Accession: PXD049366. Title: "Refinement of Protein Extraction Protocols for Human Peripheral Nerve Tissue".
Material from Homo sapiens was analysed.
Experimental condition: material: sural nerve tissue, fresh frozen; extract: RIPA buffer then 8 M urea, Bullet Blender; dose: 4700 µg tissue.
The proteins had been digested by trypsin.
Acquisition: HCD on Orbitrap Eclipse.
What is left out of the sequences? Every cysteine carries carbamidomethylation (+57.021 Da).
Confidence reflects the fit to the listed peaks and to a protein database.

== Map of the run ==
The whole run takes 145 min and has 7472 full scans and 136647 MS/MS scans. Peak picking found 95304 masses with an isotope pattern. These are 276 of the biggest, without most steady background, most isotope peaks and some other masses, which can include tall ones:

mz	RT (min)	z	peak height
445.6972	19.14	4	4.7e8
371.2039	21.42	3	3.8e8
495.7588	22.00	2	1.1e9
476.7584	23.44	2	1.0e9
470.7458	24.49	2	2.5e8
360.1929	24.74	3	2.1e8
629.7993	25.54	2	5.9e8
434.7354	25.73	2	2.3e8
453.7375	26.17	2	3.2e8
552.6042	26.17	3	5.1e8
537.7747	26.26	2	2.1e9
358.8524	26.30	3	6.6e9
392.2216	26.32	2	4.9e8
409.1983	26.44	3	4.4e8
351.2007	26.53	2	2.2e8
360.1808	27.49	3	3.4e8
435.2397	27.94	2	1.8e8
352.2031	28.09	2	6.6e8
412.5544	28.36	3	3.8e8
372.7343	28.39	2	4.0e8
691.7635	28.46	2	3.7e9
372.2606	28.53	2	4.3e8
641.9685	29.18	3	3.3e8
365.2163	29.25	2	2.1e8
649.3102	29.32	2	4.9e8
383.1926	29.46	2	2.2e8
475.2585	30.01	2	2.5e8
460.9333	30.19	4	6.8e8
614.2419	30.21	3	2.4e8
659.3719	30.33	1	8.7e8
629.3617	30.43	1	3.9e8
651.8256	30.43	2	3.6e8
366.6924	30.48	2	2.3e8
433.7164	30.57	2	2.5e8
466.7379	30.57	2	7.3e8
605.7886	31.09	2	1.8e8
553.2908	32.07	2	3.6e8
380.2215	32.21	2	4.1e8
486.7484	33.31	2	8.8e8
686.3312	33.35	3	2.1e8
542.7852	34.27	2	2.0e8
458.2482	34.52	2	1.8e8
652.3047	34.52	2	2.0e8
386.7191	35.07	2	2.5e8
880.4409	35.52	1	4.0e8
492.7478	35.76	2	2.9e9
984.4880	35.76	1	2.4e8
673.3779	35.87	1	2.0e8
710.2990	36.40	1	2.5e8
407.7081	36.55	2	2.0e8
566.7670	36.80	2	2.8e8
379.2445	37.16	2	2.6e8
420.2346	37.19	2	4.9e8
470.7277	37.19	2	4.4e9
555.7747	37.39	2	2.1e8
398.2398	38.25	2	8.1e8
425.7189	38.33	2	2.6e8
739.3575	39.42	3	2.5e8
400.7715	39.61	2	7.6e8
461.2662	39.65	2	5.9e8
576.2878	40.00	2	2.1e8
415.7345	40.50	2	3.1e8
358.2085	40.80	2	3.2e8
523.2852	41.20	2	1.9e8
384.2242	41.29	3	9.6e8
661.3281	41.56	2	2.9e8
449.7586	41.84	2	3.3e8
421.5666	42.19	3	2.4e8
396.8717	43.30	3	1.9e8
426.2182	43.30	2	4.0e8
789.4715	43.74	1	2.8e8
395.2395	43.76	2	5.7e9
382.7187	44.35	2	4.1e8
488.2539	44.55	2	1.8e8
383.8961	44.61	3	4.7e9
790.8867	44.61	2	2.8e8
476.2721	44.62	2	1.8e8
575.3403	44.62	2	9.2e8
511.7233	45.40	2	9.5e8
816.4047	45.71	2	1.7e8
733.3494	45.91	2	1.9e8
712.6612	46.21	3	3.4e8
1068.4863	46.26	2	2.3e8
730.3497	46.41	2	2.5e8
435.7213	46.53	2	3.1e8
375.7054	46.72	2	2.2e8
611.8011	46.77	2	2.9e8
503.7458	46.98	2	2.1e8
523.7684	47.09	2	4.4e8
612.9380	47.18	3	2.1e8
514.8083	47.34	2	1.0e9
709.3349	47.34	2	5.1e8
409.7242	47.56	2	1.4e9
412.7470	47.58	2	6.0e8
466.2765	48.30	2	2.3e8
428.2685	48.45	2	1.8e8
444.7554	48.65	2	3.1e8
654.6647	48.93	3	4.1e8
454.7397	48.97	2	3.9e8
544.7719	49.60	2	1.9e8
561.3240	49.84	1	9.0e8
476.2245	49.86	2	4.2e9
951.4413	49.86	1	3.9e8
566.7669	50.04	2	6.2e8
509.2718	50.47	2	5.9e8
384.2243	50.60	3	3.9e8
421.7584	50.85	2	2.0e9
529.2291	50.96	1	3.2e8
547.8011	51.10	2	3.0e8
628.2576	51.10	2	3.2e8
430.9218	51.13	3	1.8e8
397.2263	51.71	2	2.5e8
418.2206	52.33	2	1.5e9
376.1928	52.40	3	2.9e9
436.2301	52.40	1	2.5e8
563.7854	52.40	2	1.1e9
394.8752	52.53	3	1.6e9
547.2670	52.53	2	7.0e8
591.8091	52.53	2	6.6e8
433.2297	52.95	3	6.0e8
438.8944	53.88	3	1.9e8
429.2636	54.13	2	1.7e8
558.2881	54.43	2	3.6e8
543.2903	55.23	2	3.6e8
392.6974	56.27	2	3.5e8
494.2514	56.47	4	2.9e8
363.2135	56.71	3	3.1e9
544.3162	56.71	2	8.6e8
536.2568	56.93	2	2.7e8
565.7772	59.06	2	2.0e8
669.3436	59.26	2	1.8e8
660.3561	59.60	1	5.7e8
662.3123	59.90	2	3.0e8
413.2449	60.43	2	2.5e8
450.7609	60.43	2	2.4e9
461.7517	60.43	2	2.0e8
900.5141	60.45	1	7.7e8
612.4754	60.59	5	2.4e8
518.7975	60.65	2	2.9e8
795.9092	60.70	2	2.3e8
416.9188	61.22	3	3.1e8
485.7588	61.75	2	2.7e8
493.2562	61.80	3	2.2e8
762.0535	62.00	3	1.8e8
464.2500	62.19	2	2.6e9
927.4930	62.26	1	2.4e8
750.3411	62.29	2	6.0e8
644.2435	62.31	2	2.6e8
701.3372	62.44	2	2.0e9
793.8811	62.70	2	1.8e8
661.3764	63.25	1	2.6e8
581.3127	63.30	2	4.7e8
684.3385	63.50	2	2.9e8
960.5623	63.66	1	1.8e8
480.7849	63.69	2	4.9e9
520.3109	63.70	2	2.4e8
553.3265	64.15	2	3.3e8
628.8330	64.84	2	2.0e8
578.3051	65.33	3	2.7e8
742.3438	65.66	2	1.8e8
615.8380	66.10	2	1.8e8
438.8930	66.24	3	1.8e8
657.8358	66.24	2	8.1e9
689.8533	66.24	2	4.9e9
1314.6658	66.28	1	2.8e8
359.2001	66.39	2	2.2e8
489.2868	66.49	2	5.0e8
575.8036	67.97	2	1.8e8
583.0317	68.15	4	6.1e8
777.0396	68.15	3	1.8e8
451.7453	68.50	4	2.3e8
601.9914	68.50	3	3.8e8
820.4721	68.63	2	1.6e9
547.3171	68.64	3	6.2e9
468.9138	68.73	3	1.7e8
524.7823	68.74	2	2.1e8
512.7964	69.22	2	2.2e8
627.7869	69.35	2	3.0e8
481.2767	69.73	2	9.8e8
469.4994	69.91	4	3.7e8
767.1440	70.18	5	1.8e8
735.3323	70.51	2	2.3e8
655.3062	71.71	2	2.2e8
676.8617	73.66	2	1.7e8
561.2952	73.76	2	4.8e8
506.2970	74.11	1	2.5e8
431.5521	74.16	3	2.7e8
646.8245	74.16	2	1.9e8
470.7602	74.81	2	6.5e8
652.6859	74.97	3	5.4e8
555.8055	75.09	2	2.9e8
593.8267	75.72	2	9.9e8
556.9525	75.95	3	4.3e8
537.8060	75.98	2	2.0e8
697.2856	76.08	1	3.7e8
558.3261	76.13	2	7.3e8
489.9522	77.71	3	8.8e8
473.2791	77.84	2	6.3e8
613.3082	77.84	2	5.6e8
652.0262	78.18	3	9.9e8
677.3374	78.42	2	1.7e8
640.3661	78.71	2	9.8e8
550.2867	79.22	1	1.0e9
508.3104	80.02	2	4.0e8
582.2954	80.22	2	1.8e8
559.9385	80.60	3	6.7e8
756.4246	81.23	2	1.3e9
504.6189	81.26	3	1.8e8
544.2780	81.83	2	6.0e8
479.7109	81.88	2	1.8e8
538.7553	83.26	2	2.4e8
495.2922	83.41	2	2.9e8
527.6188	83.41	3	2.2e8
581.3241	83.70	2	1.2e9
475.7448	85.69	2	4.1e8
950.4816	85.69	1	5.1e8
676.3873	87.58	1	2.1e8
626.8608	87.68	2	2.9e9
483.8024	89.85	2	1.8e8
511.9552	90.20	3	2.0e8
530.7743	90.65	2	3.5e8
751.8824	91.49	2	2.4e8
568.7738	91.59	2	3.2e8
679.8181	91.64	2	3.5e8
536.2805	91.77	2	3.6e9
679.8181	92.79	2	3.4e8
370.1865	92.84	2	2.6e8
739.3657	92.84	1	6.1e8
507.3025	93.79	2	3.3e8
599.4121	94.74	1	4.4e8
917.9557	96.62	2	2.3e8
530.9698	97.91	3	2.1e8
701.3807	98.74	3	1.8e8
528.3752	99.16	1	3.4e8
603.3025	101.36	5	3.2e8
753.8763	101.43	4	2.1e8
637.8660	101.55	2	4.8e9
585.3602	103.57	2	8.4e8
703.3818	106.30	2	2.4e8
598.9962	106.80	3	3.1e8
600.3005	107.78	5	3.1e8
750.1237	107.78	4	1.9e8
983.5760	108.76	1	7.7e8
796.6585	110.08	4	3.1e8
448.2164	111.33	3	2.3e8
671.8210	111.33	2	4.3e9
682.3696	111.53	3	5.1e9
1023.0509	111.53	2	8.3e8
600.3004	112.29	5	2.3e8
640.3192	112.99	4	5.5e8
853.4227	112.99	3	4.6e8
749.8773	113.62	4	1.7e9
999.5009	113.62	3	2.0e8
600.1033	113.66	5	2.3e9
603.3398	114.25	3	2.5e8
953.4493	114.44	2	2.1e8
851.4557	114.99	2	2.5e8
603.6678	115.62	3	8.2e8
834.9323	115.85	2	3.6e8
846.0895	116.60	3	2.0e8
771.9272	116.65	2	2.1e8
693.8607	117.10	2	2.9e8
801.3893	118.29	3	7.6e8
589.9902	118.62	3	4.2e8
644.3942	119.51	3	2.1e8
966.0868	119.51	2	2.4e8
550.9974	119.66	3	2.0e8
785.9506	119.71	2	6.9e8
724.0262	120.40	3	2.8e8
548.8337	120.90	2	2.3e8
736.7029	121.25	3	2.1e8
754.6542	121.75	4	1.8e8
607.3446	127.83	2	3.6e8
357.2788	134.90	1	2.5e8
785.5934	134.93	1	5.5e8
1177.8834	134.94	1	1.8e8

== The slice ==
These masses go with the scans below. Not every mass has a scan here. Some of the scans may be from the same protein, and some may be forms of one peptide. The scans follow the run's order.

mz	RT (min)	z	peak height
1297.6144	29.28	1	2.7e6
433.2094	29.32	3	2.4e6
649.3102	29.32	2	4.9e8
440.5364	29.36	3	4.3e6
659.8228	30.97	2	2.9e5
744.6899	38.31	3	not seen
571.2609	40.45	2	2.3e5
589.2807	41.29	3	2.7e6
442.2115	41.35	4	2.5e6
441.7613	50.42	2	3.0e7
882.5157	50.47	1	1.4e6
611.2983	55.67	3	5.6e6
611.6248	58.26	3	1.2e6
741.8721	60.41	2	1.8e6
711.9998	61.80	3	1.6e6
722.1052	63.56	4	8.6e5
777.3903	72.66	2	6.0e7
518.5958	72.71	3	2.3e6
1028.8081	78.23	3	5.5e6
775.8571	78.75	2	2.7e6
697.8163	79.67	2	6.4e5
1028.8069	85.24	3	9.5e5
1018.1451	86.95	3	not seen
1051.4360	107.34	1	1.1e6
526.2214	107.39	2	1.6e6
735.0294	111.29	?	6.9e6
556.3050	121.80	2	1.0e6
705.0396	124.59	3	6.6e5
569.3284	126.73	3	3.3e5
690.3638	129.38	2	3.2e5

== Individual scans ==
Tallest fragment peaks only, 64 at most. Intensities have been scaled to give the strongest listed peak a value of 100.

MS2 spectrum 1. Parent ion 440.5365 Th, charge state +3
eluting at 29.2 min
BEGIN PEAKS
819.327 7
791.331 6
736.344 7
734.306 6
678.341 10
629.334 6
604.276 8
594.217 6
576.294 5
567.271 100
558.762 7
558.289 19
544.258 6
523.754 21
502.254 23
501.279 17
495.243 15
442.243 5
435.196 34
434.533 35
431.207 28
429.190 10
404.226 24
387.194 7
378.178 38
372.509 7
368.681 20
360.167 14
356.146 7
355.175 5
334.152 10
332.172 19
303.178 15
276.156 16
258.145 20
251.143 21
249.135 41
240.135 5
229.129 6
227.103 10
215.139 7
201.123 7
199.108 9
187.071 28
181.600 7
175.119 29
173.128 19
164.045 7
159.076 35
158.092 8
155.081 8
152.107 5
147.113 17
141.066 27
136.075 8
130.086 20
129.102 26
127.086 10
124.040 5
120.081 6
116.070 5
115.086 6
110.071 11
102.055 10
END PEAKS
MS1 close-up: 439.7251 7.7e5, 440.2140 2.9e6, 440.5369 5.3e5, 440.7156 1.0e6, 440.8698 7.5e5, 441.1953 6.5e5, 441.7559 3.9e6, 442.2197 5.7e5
Interpreted peaks: none
Putative peptide: no confident match

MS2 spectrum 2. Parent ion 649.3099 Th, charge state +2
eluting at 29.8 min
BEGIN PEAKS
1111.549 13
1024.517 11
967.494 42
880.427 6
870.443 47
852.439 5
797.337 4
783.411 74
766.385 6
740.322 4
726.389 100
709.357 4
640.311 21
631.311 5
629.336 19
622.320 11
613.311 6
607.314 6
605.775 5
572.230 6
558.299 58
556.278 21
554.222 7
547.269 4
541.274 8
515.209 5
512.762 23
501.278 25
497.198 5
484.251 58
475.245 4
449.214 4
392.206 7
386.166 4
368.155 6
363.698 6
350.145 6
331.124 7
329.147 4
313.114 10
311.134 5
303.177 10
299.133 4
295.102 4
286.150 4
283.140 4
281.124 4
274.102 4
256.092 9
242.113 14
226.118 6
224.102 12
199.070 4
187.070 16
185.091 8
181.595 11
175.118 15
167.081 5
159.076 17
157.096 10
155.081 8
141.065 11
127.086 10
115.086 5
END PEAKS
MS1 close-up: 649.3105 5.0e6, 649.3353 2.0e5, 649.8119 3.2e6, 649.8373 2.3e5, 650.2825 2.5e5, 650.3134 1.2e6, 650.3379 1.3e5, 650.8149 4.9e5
Interpreted peaks: y1 +R at 175.118, y3 +GA at 303.177, y5 +PT at 501.278, y6 +G at 558.299, y7 +A at 629.336, y8 +P at 726.389, y8^2 at 363.698, y9 +G at 783.411, y9^2 at 392.206, y10 +S at 870.443, y11 +P at 967.494, y11^2 at 484.251, y12 +G at 1024.517, y12^2 at 512.762, y13 +S at 1111.549, y13^2 at 556.278, b2 +GE at 187.070, b3 +S at 274.102, b4 +G at 331.124, b6 +PS at 515.209, b7 +G at 572.230, b9 +PA at 740.322, b10 +G at 797.337, y3-NH3 at 286.150, y6-NH3 at 541.274, y8-NH3 at 709.357, y9-NH3 at 766.385, y10-H2O at 852.439, y11-H2O^2 at 475.245, y13-H2O^2 at 547.269, b3-H2O at 256.092, b4-H2O at 313.114, b6-H2O at 497.198, b7-H2O at 554.222, a2 at 159.076, prec-H2O^2 at 640.311, internal GP-CO at 127.086, internal GP at 155.081, internal PS-CO at 157.096, internal PS-H2O at 167.081, internal PS at 185.091, internal SGP-H2O at 224.102, internal GPA at 226.118, internal SGP at 242.113, internal GPAG at 283.140, internal GPSG at 299.133, internal SGPS at 329.147
Putative peptide: GESGPSGPAGPTGAR - 0.99

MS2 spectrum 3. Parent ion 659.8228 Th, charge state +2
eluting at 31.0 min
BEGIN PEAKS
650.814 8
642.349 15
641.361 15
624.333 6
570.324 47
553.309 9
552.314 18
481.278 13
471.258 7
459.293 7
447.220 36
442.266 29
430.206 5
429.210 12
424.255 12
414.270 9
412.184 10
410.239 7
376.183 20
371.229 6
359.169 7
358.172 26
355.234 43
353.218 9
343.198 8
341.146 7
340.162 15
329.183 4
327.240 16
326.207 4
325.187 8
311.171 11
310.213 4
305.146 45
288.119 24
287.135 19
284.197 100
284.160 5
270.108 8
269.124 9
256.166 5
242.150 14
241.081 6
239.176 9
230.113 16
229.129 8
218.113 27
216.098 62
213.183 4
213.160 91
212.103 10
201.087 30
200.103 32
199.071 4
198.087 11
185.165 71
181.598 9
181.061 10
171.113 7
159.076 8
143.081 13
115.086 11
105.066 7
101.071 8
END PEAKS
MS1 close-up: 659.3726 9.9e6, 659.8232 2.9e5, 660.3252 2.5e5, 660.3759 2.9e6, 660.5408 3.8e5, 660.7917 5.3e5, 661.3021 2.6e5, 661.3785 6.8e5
Interpreted peaks: none
Putative peptide: unassigned

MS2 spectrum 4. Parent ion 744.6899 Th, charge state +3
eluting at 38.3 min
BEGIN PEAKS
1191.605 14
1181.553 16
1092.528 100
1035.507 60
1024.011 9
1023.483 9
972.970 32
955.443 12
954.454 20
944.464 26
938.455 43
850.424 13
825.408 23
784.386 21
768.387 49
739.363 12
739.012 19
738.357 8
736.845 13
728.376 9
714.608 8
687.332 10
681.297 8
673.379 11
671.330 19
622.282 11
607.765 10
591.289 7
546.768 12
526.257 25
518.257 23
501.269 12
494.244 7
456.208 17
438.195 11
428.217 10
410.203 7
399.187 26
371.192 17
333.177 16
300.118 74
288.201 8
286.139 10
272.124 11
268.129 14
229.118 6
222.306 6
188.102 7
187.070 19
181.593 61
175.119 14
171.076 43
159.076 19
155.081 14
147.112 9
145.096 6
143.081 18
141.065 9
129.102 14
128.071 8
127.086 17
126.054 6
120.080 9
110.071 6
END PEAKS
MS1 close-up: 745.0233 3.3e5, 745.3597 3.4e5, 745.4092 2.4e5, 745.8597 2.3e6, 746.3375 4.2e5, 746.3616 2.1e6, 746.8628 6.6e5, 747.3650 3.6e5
Interpreted peaks: y1 +K at 147.112, y3 +GE at 333.177, y5 +PA at 501.269, y7 +P(ox)G at 671.330, y8 +P at 768.387, y9 +G at 825.408, y10 +P(ox) at 938.455, y11 +P at 1035.507, y11^2 at 518.257, y12 +G at 1092.528, y12^2 at 546.768, y13 +V at 1191.605, y20^2 at 944.464, y21^2 +G at 972.970, b2 +GE at 187.070, y1-H2O at 129.102, y16-H2O^2 at 736.845, a2 at 159.076, prec-NH3^3 at 739.012, internal GP-CO at 127.086, internal GP(ox)-CO at 143.081, internal GP at 155.081, internal GP(ox) at 171.076, internal EV at 229.118, internal GPP(ox) at 268.129, internal TGP(ox) at 272.124, internal GEV at 286.139, internal P(ox)GE at 300.118, internal P(ox)GEV at 399.187, internal P(ox)GPP(ox)G at 438.195, internal P(ox)GEVG at 456.208
Putative peptide: GETGP(ox)AGRP(ox)GEVGPP(ox)GPP(ox)GPAGEK - 0.65

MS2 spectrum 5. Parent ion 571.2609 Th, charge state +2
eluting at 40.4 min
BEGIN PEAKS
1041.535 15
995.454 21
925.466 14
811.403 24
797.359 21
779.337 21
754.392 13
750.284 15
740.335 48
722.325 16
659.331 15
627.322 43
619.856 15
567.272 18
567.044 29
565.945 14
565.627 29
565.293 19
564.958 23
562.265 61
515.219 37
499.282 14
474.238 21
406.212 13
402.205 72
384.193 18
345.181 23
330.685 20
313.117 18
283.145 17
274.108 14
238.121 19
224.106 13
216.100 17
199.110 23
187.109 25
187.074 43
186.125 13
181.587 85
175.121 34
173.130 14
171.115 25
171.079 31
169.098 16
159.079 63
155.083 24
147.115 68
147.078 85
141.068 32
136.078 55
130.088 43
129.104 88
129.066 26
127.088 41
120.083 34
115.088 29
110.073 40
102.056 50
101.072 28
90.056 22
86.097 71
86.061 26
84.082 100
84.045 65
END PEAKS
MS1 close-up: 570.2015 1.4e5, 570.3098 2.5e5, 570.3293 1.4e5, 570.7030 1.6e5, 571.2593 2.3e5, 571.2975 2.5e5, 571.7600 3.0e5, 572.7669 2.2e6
Against scan 2, the neutral mass is about 156.10 Da lighter. Shared peaks include that scan's b2, b3, b6 and b9. Shifted by that mass: that scan's y3 to 147.078 (y2 here), y5 to 345.181 (y4 here), y6 to 402.205 (y5 here), y9 to 627.322 (y8 here), y11 to 811.403 (y10 here).
Interpreted peaks: y1 +A at 90.056, y2 +G at 147.078, y4 +PT at 345.181, y5 +G at 402.205, y8 +GPA at 627.322, y10 +PS at 811.403, b2 +GE at 187.074, b3 +S at 274.108, b6 +GPS at 515.219, b9 +GPA at 740.335, b10 +G at 797.359, b12 +PT at 995.454, y2-H2O at 129.066, y5-H2O at 384.193, b4-H2O at 313.117, b9-H2O at 722.325, b10-H2O at 779.337, a2 at 159.079, prec-H2O^2 at 562.265, internal GPAG at 283.145, imm. E-H2O at 84.045, imm. E at 102.056
Putative peptide: GESGPSGPAGPTGA - 0.98

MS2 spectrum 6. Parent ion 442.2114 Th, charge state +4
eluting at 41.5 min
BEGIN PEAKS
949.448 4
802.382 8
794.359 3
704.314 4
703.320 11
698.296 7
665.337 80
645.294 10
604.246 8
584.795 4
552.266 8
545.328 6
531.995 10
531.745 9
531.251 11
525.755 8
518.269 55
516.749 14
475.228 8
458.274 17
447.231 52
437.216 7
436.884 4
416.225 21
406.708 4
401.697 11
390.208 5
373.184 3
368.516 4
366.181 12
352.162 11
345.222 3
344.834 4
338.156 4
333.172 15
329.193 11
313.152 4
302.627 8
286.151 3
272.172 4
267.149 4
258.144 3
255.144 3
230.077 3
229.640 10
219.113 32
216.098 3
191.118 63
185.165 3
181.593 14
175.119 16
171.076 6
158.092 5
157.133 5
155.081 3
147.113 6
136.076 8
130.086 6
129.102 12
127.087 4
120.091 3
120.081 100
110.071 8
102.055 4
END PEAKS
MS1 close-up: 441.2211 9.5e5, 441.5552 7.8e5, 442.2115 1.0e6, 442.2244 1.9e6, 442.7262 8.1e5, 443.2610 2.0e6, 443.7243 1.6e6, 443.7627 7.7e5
Interpreted peaks: y1 +R at 175.119, y2 +P at 272.172, y3 +G at 329.193, y4 +S at 416.225, y5 +D at 531.251, y6 +N at 645.294, b5 at 604.246, b5^2 at 302.627, b6 +V at 703.320, b6^2 at 352.162, b7 +V at 802.382, b7^2 at 401.697, b8 +F at 949.448, b8^2 at 475.228, b9^2 +T at 525.755, y1-NH3 at 158.092, y2-NH3 at 255.144, b9-H2O^2 at 516.749, b10-H2O^2 at 552.266, internal HAEV at 437.216, imm. E at 102.055, imm. H at 110.071, imm. F at 120.081
Putative peptide: HEHAEVVFTANDSGPR - 0.99

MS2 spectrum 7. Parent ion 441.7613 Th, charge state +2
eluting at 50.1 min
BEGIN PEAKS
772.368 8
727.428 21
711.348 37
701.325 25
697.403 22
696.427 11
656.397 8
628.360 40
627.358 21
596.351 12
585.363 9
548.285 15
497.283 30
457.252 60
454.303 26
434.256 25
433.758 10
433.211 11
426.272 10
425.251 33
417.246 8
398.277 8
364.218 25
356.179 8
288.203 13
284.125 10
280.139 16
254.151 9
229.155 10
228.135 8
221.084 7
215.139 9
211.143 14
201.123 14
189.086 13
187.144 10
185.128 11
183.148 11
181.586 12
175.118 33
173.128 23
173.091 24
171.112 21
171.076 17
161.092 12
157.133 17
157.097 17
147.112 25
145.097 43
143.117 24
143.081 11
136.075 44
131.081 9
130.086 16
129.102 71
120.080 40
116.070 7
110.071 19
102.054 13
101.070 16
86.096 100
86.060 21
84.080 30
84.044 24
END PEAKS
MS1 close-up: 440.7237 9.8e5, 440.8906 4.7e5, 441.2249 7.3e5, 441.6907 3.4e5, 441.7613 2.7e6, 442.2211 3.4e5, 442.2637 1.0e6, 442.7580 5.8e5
Interpreted peaks: y1 +R at 175.118, y4 +PGQ at 457.252, y6 +GL at 627.358, b2 +GV at 157.097, b5 +VGL at 426.272, a2 at 129.102, a5 at 398.277, imm. Q-NH3 at 84.044, imm. L/I at 86.096, imm. Q at 101.070
Putative peptide: GVVGLPGQR - 0.98

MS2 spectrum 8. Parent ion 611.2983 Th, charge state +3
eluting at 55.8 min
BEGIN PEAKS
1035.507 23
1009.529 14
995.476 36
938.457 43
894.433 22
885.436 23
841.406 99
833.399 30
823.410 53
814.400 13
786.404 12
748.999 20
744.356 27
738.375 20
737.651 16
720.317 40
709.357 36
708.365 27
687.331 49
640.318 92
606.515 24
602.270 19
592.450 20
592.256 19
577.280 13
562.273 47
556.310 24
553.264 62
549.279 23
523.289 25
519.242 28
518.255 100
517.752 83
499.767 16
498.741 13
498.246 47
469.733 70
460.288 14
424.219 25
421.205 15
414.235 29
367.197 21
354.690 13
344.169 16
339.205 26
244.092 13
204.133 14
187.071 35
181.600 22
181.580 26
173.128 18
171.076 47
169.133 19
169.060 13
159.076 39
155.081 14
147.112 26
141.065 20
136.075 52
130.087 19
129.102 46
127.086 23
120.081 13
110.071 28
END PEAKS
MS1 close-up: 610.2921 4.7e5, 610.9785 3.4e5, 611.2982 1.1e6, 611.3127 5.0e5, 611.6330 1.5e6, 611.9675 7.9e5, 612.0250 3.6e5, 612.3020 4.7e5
Interpreted peaks: y1 +K at 147.112, y2 +G at 204.133, y5 +GEE at 519.242, y7 +PA at 687.331, y7^2 at 344.169, y8 +G at 744.356, y9 +P at 841.406, y9^2 at 421.205, y10 +P at 938.457, y10^2 at 469.733, y11 +G at 995.476, y11^2 at 498.246, y12^2 +Q at 562.273, y14^2 +GV at 640.318, y16^2 +PV at 738.375, y18^2 +P(ox)G at 823.410, y18^3 at 549.279, b2 +GE at 187.071, b6 at 553.264, b8 +GV at 709.357, b10 +QG at 894.433, y1-H2O at 129.102, y1-NH3 at 130.087, y18-H2O^2 at 814.400, b2-H2O at 169.060, a2 at 159.076, internal GP-CO at 127.086, internal GP at 155.081, internal P(ox)G at 171.076, internal P(ox)GPV at 367.197, internal P(ox)GPVG at 424.219, internal P(ox)GPVGV at 523.289
Putative peptide: GEP(ox)GPVGVQGPPGPAGEEGK - 0.70

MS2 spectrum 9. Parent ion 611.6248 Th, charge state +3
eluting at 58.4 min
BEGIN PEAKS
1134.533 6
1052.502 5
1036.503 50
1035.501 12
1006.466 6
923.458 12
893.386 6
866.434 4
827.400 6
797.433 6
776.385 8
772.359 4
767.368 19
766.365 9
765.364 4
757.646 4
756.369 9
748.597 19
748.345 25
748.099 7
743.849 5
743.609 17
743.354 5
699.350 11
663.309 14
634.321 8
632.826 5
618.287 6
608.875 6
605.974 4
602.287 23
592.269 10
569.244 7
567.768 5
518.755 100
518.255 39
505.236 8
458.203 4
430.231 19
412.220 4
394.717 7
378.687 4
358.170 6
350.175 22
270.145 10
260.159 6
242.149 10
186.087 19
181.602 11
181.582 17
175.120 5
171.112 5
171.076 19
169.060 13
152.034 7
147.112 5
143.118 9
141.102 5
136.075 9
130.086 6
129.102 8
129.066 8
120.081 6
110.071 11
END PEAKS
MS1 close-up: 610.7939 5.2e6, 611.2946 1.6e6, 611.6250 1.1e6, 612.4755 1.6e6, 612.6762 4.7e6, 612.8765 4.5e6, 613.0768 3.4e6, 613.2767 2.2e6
Interpreted peaks: none
Putative peptide: unidentified

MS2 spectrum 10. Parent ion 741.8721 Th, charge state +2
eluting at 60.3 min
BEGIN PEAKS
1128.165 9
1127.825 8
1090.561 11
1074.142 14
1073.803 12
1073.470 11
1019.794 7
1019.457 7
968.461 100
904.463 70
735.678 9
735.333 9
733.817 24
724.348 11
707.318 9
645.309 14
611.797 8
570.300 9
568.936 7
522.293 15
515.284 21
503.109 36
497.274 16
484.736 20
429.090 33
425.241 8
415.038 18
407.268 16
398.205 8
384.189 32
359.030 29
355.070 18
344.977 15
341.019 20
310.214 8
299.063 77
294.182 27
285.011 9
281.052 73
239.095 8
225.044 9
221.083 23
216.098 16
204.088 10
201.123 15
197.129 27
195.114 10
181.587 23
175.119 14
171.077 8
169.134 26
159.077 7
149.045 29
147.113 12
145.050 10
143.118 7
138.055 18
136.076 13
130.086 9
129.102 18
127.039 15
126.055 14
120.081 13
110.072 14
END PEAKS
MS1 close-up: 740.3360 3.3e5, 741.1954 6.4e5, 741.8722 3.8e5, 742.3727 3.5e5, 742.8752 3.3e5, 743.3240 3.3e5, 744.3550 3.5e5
Interpreted peaks: y1 +R at 175.119, y6 at 570.300, y10 at 968.461, y10^2 at 484.736, b2 +TG at 159.077, b3 +G at 216.098, b6 +ISV at 515.284, b5-H2O at 398.205, b6-H2O at 497.274
Putative peptide: TGGISVP(ox)GPMGPSGPR - 0.55 / TGGISVPGPM(ox)GPSGPR - 0.15
Positional isomers that this scan does not fully resolve.

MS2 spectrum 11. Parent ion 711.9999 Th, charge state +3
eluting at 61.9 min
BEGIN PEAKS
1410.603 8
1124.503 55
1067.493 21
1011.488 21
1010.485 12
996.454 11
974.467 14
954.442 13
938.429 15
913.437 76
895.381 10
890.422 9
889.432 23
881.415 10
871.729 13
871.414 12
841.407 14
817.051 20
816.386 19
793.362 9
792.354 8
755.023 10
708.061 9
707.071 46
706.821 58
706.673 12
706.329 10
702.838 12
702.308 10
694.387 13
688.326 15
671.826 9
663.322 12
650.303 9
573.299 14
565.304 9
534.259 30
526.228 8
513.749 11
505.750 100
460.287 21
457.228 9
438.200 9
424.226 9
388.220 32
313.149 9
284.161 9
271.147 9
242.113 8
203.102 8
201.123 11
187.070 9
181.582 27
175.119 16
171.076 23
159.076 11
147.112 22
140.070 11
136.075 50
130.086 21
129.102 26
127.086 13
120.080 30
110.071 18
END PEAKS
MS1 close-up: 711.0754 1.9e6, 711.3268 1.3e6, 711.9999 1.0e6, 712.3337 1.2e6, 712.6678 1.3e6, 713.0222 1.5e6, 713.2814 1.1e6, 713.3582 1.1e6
Interpreted peaks: y1 +K at 147.112, y4 +P(ox)GA at 388.220, y6 +GQ at 573.299, y7 +D at 688.326, y9 +GA at 816.386, y10 +P at 913.437, y10^2 at 457.228, y11 +P at 1010.485, y11^2 at 505.750, y12^2 +G at 534.259, y15^2 +GFA at 671.826, y20^2 at 889.432, y22^2 +P(ox)G at 974.467, b2 +GE at 187.070, b9 at 792.354, b11 +GF at 996.454, b12 +A at 1067.493, b13 +G at 1124.503, y1-H2O at 129.102, y1-NH3 at 130.086, y2-NH3 at 201.123, a2 at 159.076, prec-NH3^3 at 706.329, internal P(ox)G at 171.076, internal QP(ox) at 242.113, internal P(ox)GPP(ox)G at 438.200, internal PGADGQ at 526.228, imm. F at 120.080
Putative peptide: GEP(ox)GPP(ox)GPAGFAGPPGADGQP(ox)GAK - 0.60

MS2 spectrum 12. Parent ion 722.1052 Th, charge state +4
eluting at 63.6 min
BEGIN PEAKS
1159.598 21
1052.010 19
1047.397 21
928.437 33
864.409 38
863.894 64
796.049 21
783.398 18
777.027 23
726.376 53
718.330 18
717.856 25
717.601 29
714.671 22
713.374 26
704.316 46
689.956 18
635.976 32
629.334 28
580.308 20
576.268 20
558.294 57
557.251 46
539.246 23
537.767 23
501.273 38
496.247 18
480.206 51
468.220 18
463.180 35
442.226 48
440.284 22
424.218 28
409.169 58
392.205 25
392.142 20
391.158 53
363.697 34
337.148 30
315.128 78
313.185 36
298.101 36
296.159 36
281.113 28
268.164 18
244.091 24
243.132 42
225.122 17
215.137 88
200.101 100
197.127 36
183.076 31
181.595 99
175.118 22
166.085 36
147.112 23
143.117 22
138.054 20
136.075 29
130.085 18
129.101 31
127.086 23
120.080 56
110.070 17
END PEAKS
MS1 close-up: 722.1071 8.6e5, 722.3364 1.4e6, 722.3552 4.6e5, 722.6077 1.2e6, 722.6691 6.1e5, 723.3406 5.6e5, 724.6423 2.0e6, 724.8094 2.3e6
Interpreted peaks: y1 +R at 175.118, y5 at 501.273, y6 +G at 558.294, y7 +A at 629.334, y8 +P at 726.376, y8^2 at 363.697, y9 +G at 783.398, y9^2 at 392.205, y19^2 at 863.894, y19^3 at 576.268, b14 at 1159.598, b24^2 at 1052.010, a2 at 143.117, prec-H2O^4 at 717.601, prec-NH3^4 at 717.856, internal AGA at 200.101, internal GPI at 268.164, internal GP(ox)SG at 315.128, internal PAGPT at 424.218
Putative peptide: GLTGPIGPP(ox)GPAGAP(ox)GDKGESGP(ox)SGPAGPTGAR - 0.30

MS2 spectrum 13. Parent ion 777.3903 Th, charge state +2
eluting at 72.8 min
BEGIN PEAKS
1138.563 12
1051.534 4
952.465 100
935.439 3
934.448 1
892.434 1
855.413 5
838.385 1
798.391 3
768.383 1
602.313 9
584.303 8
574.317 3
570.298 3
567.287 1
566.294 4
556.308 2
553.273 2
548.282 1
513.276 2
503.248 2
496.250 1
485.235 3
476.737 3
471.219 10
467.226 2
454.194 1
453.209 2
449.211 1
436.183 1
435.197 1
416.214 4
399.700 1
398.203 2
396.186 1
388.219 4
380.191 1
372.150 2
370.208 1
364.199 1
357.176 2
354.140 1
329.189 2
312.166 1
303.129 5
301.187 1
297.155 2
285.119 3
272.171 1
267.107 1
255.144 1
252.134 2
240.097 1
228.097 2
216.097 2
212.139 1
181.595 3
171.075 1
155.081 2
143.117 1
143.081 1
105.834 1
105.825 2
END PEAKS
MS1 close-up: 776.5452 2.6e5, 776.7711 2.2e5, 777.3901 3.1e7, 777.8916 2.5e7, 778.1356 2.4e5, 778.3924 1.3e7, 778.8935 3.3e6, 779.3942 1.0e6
Interpreted peaks: y2 +PR at 272.171, y3 +G at 329.189, y5 +PS at 513.276, y6 +G at 570.298, y8 +PM at 798.391, y8^2 at 399.700, y9 +G at 855.413, y10 +P at 952.465, y10^2 at 476.737, y11 +V at 1051.534, b4 at 303.129, b5 +I at 416.214, b6 +S at 503.248, b7 +V at 602.313, b13 at 1138.563, y2-NH3 at 255.144, y3-NH3 at 312.166, y5-NH3 at 496.250, y6-NH3 at 553.273, y9-NH3 at 838.385, y10-H2O at 934.448, y10-NH3 at 935.439, b2-H2O at 171.075, b3-H2O at 228.097, b4-H2O at 285.119, b5-H2O at 398.203, b6-H2O at 485.235, b7-H2O at 584.303, a5 at 388.219, a7 at 574.317, prec-H2O^2 at 768.383, internal PG at 155.081, internal TGG at 216.097, internal PGP at 252.134
Putative peptide: STGGISVPGPMGPSGPR - 0.99

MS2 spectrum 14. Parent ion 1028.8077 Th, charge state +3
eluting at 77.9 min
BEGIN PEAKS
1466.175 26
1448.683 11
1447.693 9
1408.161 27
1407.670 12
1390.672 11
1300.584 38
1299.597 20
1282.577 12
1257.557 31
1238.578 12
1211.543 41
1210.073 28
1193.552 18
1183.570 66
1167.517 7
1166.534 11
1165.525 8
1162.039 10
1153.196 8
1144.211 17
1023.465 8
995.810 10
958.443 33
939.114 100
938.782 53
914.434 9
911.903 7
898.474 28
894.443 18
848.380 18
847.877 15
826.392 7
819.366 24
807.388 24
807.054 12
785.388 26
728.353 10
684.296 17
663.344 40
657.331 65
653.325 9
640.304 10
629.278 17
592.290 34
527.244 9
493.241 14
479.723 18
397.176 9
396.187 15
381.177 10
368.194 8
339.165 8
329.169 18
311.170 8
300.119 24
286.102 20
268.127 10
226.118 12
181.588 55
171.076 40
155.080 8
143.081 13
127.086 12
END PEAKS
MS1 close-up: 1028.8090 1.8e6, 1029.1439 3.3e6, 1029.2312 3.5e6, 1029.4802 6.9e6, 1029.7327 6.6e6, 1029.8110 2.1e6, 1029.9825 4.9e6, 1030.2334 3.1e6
Interpreted peaks: y10 at 958.443, y10^2 at 479.723, y13 +P(ox)GE at 1257.557, y13^2 at 629.278, y17^2 at 819.366, y18^2 +G at 847.877, y19^2 +Q at 911.903, y25^2 at 1211.543, b8 at 663.344, b15 at 1390.672, b16 +G at 1447.693, y10-CH4SO at 894.443, y13-CH4SO at 1193.552, y18^2 isotope at 848.380
Putative peptide: GLP(ox)GPPGAP(ox)GPQGFQGPPGEP(ox)GEP(ox)GASGPM(ox)GPR - 0.25 / GLP(ox)GPPGAP(ox)GPQGFQGPPGEP(ox)GEP(ox)GASGP(ox)MGPR - 0.05
Positional isomers that this scan does not fully resolve.

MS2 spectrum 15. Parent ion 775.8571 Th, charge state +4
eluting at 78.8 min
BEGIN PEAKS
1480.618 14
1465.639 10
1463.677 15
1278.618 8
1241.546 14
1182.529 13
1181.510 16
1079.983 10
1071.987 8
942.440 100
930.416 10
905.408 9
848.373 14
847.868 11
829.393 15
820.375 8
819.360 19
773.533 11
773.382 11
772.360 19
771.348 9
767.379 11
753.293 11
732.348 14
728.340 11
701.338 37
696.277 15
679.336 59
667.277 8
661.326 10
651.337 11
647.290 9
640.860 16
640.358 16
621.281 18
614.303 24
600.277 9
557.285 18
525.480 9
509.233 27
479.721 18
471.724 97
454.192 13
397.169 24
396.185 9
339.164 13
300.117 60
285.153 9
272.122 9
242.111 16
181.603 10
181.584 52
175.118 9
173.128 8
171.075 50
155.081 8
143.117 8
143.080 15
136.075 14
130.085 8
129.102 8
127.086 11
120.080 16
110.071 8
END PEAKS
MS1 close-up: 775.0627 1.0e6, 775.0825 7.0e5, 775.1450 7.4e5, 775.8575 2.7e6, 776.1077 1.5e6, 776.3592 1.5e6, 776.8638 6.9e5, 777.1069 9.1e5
Interpreted peaks: y1 +R at 175.118, y5 at 557.285, y6 +G at 614.303, y7 +S at 701.338, y9 +GA at 829.393, y10 +P(ox) at 942.440, y10^2 at 471.724, y13 +P(ox)GE at 1241.546, y13^2 at 621.281, y17^2 at 819.360, y18^2 +G at 847.868, y31^2 at 1465.639, b8 at 679.336, b14 at 1278.618, b16 +QG at 1463.677, b8-H2O at 661.326, a2 at 143.117, a8 at 651.337, prec-H2O^4 at 771.348, internal PG-CO at 127.086, internal P(ox)G-CO at 143.080, internal PG at 155.081, internal P(ox)G at 171.075, internal GAP(ox) at 242.111, internal P(ox)GE at 300.117, internal P(ox)PGA at 339.164, internal P(ox)GPQ at 396.185, internal PP(ox)GE at 397.169, internal P(ox)GP(ox)PGA at 509.233, internal P(ox)GPQGF at 600.277, imm. F at 120.080, y18^2 isotope at 848.373
Putative peptide: GLP(ox)GP(ox)PGAP(ox)GPQGFQGPP(ox)GEP(ox)GEP(ox)GASGPMGPR - 0.20 / GLP(ox)GPP(ox)GAP(ox)GPQGFQGP(ox)PGEP(ox)GEP(ox)GASGPMGPR - 0.20
Positional isomers that this scan does not fully resolve.

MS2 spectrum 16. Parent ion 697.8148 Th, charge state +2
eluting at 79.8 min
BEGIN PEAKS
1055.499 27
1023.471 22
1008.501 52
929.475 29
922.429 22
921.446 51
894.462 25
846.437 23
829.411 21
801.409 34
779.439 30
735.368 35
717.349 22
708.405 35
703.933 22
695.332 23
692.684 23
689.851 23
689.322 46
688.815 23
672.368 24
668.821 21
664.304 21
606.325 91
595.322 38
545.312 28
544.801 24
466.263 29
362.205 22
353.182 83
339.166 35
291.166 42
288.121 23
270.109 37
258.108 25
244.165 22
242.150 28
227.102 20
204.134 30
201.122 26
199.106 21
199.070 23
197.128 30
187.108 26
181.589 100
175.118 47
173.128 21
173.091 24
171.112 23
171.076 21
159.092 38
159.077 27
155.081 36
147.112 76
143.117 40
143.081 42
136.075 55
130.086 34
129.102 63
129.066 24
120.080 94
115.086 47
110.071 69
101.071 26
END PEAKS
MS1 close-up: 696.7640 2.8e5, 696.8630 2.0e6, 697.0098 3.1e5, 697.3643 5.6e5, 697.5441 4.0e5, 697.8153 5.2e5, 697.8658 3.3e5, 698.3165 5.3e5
Interpreted peaks: y1 +K at 147.112, y2 +G at 204.134, y3 +S at 291.166, y4 +A at 362.205, y6 +PF at 606.325, y7 +E at 735.368, y8 +W at 921.446, b2 +AA at 143.081, b3 +D at 258.108, y1-H2O at 129.102, y1-NH3 at 130.086, y2-NH3 at 187.108, a2 at 115.086, prec-H2O^2 at 688.815, imm. F at 120.080, imm. W at 159.092
Putative peptide: AADDTWEPFASGK - 0.99

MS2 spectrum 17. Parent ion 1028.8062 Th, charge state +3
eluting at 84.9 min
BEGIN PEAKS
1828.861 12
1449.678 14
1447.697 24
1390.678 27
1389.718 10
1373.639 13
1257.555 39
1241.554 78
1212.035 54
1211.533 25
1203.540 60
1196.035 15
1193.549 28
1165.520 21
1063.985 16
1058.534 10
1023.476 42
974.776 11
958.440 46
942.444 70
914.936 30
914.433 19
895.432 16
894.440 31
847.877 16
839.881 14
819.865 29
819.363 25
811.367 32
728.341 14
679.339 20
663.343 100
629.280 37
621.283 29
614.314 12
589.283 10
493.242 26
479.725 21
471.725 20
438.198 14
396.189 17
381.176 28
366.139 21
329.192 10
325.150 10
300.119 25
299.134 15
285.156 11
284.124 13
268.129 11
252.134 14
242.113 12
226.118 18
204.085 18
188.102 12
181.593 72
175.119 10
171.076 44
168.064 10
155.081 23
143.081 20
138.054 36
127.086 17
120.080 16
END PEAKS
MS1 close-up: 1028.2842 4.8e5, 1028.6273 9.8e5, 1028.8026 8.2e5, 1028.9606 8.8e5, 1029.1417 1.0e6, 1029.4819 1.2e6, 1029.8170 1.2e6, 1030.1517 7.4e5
Interpreted peaks: y1 +R at 175.119, y3 +GP at 329.192, y10 at 958.440, y10^2 at 479.725, y13 +P(ox)GE at 1257.555, y13^2 at 629.280, y17^2 at 819.363, y18^2 +G at 847.877, y25^2 at 1211.533, b8 at 663.343, b12 at 1058.534, b15 +GFQ at 1390.678, b16 +G at 1447.697, y10-CH4SO at 894.440, y13-CH4SO at 1193.549, b15-NH3 at 1373.639, internal PGA at 226.118, internal GAP(ox) at 242.113, internal GPP at 252.134, internal P(ox)GP at 268.129, internal PGE at 284.124, internal GAP(ox)G at 299.134, internal GEP(ox) at 300.119, internal PPGE at 381.176, internal P(ox)GPQ at 396.189, internal P(ox)GPPGA at 493.242, imm. F at 120.080, y17^2 isotope at 819.865, y25^2 isotope at 1212.035
Putative peptide: GLP(ox)GPPGAP(ox)GPQGFQGPPGEP(ox)GEP(ox)GASGPM(ox)GPR - 0.30 / GLP(ox)GPPGAP(ox)GPQGFQGP(ox)PGEP(ox)GEP(ox)GASGPMGPR - 0.05
Positional isomers that this scan does not fully resolve.

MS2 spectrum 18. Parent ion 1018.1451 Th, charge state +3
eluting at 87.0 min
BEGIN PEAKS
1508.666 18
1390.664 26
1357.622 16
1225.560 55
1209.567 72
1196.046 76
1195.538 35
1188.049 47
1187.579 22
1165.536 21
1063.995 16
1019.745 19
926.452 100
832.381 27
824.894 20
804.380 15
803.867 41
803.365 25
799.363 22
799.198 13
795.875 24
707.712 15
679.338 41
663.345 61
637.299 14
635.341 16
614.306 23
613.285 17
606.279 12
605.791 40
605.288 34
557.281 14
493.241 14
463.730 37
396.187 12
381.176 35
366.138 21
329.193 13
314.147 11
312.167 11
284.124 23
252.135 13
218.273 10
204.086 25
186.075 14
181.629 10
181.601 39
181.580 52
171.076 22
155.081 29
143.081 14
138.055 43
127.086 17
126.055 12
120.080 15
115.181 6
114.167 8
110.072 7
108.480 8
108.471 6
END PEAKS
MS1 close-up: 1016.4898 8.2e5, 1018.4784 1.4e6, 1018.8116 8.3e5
Interpreted peaks: y3 +GPR at 329.193, y5 +PM at 557.281, y6 +G at 614.306, y10 at 926.452, y10^2 at 463.730, y13 +P(ox)GE at 1225.560, y13^2 at 613.285, y16 +PGE at 1508.666, y17^2 +P at 803.365, y25^2 at 1195.538, b8 at 663.345, b15 at 1390.664, y3-NH3 at 312.167, internal GPP at 252.135, internal PGE at 284.124, internal PPGE at 381.176, internal P(ox)GPQ at 396.187, internal P(ox)GPPGA at 493.241, imm. F at 120.080, y17^2 isotope at 803.867, y25^2 isotope at 1196.046
Putative peptide: GLP(ox)GPPGAP(ox)GPQGFQGPPGEP(ox)GEPGASGPMGPR - 0.10 / GLP(ox)GPPGAP(ox)GPQGFQGPP(ox)GEPGEPGASGPMGPR - 0.10 / GLPGPP(ox)GAP(ox)GPQGFQGPP(ox)GEPGEPGASGPMGPR - 0.10
Positional isomers that this scan does not fully resolve.

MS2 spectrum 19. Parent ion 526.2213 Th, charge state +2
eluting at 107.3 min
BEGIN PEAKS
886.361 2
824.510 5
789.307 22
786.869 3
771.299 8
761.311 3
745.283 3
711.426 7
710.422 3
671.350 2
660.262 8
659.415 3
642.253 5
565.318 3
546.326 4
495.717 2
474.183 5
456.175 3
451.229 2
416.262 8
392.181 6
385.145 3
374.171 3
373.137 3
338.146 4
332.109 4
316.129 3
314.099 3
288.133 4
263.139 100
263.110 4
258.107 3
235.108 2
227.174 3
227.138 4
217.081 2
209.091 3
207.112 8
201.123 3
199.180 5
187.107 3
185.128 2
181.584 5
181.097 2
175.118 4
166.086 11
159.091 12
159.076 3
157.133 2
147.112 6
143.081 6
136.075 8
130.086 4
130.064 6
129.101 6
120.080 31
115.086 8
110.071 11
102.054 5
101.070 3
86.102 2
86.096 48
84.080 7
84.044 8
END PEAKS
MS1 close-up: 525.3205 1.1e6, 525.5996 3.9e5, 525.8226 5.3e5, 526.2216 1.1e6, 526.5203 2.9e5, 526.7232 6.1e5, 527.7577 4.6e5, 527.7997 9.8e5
Against scan 16, the neutral mass is about 343.19 Da lighter. The peaks in common include that scan's b2 and b3. Shifted by that mass: that scan's y6 to 263.139 (y2 here), y7 to 392.181 (y3 here).
Interpreted peaks: y1 +F at 166.086, y2 +P at 263.139, y3 +E at 392.181, b2 +AA at 143.081, b3 +D at 258.107, b4 +D at 373.137, b5 +T at 474.183, b6 +W at 660.262, b7 +E at 789.307, b8 +P at 886.361, y3-H2O at 374.171, b5-H2O at 456.175, b6-H2O at 642.253, b7-H2O at 771.299, a2 at 115.086, a7 at 761.311, internal DT at 217.081, internal TW at 288.133, internal DDT-H2O at 314.099, internal WE at 316.129, internal DDT at 332.109, imm. E-H2O at 84.044, imm. E at 102.054, imm. F at 120.080, imm. W at 159.091
Putative peptide: AADDTWEPF - 0.99

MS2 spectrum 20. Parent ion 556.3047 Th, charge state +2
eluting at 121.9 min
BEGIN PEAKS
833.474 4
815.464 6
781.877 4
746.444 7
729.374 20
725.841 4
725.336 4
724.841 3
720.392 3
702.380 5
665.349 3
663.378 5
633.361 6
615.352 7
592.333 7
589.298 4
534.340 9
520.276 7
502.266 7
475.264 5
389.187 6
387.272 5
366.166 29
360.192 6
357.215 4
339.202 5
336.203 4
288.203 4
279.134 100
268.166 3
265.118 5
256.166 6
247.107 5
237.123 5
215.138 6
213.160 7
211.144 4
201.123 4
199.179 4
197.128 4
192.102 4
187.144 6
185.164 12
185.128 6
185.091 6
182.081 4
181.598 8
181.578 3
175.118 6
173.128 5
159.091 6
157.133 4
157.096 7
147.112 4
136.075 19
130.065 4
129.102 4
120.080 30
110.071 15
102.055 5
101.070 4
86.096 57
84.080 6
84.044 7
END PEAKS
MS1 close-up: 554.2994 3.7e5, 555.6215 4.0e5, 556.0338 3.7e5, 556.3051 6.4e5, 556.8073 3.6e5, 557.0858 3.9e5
Interpreted peaks: y1 +Y at 182.081, y2 +P at 279.134, y3 +S at 366.166, y5 +LL at 592.333, b2 +YT at 265.118, b5 +IAA at 520.276, b6 +L at 633.361, b7 +L at 746.444, b8 +S at 833.474, b2-H2O at 247.107, b3-H2O at 360.192, b5-H2O at 502.266, b6-H2O at 615.352, b8-H2O at 815.464, a2 at 237.123, internal SP-CO at 157.096, internal IA-CO at 157.133, internal LS-CO at 173.128, internal SP at 185.091, internal IA at 185.128, internal TI-CO at 187.144, internal TI-H2O at 197.128, internal LS at 201.123, internal TI at 215.138, internal IAA at 256.166, internal TIAA at 357.215, imm. L/I at 86.096, imm. Y at 136.075
Putative peptide: YTIAALLSPY - 0.99

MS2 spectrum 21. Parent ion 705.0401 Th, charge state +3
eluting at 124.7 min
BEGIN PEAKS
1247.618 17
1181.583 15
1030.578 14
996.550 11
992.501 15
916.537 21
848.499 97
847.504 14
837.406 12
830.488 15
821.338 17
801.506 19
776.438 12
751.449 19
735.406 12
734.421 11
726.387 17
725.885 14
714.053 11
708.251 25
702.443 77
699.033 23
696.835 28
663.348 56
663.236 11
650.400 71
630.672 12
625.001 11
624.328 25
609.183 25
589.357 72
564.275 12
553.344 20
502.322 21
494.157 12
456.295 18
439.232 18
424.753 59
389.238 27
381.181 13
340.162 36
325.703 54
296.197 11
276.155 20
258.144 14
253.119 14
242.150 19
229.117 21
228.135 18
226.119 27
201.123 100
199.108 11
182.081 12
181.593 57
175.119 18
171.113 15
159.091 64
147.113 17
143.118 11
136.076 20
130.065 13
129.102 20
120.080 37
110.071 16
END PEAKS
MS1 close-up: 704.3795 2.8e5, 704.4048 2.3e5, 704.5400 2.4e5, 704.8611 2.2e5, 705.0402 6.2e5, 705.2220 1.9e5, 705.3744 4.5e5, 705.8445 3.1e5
Interpreted peaks: y1 +R at 175.119, y4 +PAL at 456.295, y5 +P at 553.344, y6 +P at 650.400, y6^2 at 325.703, y7 +T at 751.449, y8 +P at 848.499, y8^2 at 424.753, y13^2 at 725.885, b5 at 564.275, b6 +V at 663.348, b7 +L at 776.438, b9 +DT at 992.501, y7-NH3 at 734.421, y8-H2O at 830.488, b11-H2O at 1247.618, prec-H2O^3 at 699.033, internal PQN at 340.162, internal PQNV at 439.232, imm. W at 159.091, y13^2 isotope at 726.387
Putative peptide: (pyro)-QLPQNVLDTSWPTPPPALR - 0.99

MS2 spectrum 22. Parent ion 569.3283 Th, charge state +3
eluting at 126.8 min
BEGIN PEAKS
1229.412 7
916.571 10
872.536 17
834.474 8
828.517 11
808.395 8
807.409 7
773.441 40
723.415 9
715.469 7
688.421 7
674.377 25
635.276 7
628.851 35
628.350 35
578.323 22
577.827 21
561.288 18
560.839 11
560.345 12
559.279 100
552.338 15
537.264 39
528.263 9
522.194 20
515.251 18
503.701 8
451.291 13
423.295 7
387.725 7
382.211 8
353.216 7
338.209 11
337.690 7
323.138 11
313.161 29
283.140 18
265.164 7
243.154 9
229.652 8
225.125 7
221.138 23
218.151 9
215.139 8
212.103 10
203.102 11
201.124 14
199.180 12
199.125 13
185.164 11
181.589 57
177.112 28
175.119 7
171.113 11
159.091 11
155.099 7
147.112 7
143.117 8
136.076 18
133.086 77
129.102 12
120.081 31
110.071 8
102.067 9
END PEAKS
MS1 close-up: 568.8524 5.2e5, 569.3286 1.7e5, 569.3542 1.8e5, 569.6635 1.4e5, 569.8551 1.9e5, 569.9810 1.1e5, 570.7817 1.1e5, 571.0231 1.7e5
Interpreted peaks: y1 +K at 147.112, y2 +A at 218.151, y5 +VED at 561.288, y6 +I at 674.377, y6^2 at 337.690, y7 +V at 773.441, y11^2 at 577.827, y12^2 +T at 628.350, b2 +(pyro)-QL at 225.125, b3 +L at 338.209, b4 +L at 451.291, b5 +T at 552.338, b8 +PNA at 834.474, y1-H2O at 129.102, y2-NH3 at 201.124, a4 at 423.295, internal PNA at 283.140, internal PNAV at 382.211, y11^2 isotope at 578.323, y12^2 isotope at 628.851
Putative peptide: (pyro)-QLLLTPNAVVIVEDAK - 0.99

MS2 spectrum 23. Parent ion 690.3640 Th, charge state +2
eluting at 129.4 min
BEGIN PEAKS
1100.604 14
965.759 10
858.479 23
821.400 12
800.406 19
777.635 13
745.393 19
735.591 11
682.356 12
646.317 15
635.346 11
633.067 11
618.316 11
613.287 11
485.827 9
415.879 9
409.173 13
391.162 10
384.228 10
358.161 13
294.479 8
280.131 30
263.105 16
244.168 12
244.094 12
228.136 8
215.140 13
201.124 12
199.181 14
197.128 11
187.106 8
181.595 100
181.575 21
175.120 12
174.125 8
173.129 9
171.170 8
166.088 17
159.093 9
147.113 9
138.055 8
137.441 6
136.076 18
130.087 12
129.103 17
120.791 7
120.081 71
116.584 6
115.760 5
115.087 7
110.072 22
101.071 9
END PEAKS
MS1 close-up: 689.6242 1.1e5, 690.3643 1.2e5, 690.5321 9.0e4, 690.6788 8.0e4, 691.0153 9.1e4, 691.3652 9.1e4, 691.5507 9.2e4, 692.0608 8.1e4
Interpreted peaks: y1 +F at 166.088, y2 +N at 280.131, y3 +E at 409.173, y5 +LL at 635.346, b4 at 384.228, b6 +DF at 646.317, b7 +V at 745.393, b8 +L at 858.479, b10 +LE at 1100.604, y2-NH3 at 263.105, y3-H2O at 391.162, y5-NH3 at 618.316, a2 at 129.103, imm. Q at 101.071, imm. F at 120.081
Putative peptide: VGVQDFVLLENF - 0.99

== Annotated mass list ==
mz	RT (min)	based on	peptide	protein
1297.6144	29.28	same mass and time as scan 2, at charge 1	GESGPSGPAGPTGAR	COL1A1
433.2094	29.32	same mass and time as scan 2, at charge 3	GESGPSGPAGPTGAR	COL1A1
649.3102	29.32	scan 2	GESGPSGPAGPTGAR	COL1A1
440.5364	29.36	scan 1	not assigned	-
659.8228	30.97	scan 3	not assigned	-
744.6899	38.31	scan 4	GETGP(ox)AGRP(ox)GEVGPP(ox)GPP(ox)GPAGEK (uncertain)	COL1A1, if the peptide is right
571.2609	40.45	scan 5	GESGPSGPAGPTGA	COL1A1
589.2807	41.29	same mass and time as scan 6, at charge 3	HEHAEVVFTANDSGPR	TTR
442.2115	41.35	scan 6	HEHAEVVFTANDSGPR	TTR
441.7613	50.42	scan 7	GVVGLPGQR	COL1A1
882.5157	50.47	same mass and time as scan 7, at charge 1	GVVGLPGQR	COL1A1
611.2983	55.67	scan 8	GEP(ox)GPVGVQGPPGPAGEEGK (uncertain)	COL1A1, if the peptide is right
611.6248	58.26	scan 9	not assigned	-
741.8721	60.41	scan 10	TGGISVP(ox)GPMGPSGPR (uncertain)	COL1A1, if the peptide is right
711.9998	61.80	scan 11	GEP(ox)GPP(ox)GPAGFAGPPGADGQP(ox)GAK (uncertain)	COL1A1, if the peptide is right
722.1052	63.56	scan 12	GLTGPIGPP(ox)GPAGAP(ox)GDKGESGP(ox)SGPAGPTGAR (only a guess)	COL1A1, if the peptide is right
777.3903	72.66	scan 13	STGGISVPGPMGPSGPR	COL1A1
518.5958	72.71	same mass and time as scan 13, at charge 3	STGGISVPGPMGPSGPR	COL1A1
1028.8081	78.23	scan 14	GLP(ox)GPPGAP(ox)GPQGFQGPPGEP(ox)GEP(ox)GASGPM(ox)GPR (only a guess)	COL1A1, if the peptide is right
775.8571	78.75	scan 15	GLP(ox)GP(ox)PGAP(ox)GPQGFQGPP(ox)GEP(ox)GEP(ox)GASGPMGPR (only a guess)	COL1A1, if the peptide is right
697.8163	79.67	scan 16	AADDTWEPFASGK	TTR
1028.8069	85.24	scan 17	GLP(ox)GPPGAP(ox)GPQGFQGPPGEP(ox)GEP(ox)GASGPM(ox)GPR (only a guess)	COL1A1, if the peptide is right
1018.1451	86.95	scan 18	GLP(ox)GPPGAP(ox)GPQGFQGPPGEP(ox)GEPGASGPMGPR (only a guess)	COL1A1, if the peptide is right
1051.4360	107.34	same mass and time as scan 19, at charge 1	AADDTWEPF	TTR
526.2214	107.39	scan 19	AADDTWEPF	TTR
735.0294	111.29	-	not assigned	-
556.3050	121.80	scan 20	YTIAALLSPY	TTR
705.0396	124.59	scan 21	(pyro)-QLPQNVLDTSWPTPPPALR	MYO1C
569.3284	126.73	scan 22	(pyro)-QLLLTPNAVVIVEDAK	MYO1C
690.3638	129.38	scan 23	VGVQDFVLLENF	MYO1C

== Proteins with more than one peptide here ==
- Scans 2, 5, 7 and 13: 4 peptides of Collagen alpha-1(I) chain (COL1A1, P02452). These scans cover residues 171-187, 782-796 and 959-967 of its 1464 residues. Scans 4, 8, 10, 11, 12, 14, 15, 17 and 18 may belong here too.
- Scans 6, 16, 19 and 20: 4 peptides of Transthyretin (TTR, P02766). These scans cover residues 56-68, 108-123 and 125-134 of its 147 residues.
- Scans 21, 22 and 23: 3 peptides of Unconventional myosin-Ic (MYO1C, O00159). These scans cover residues 46-57, 823-841 and 939-954 of its 1063 residues.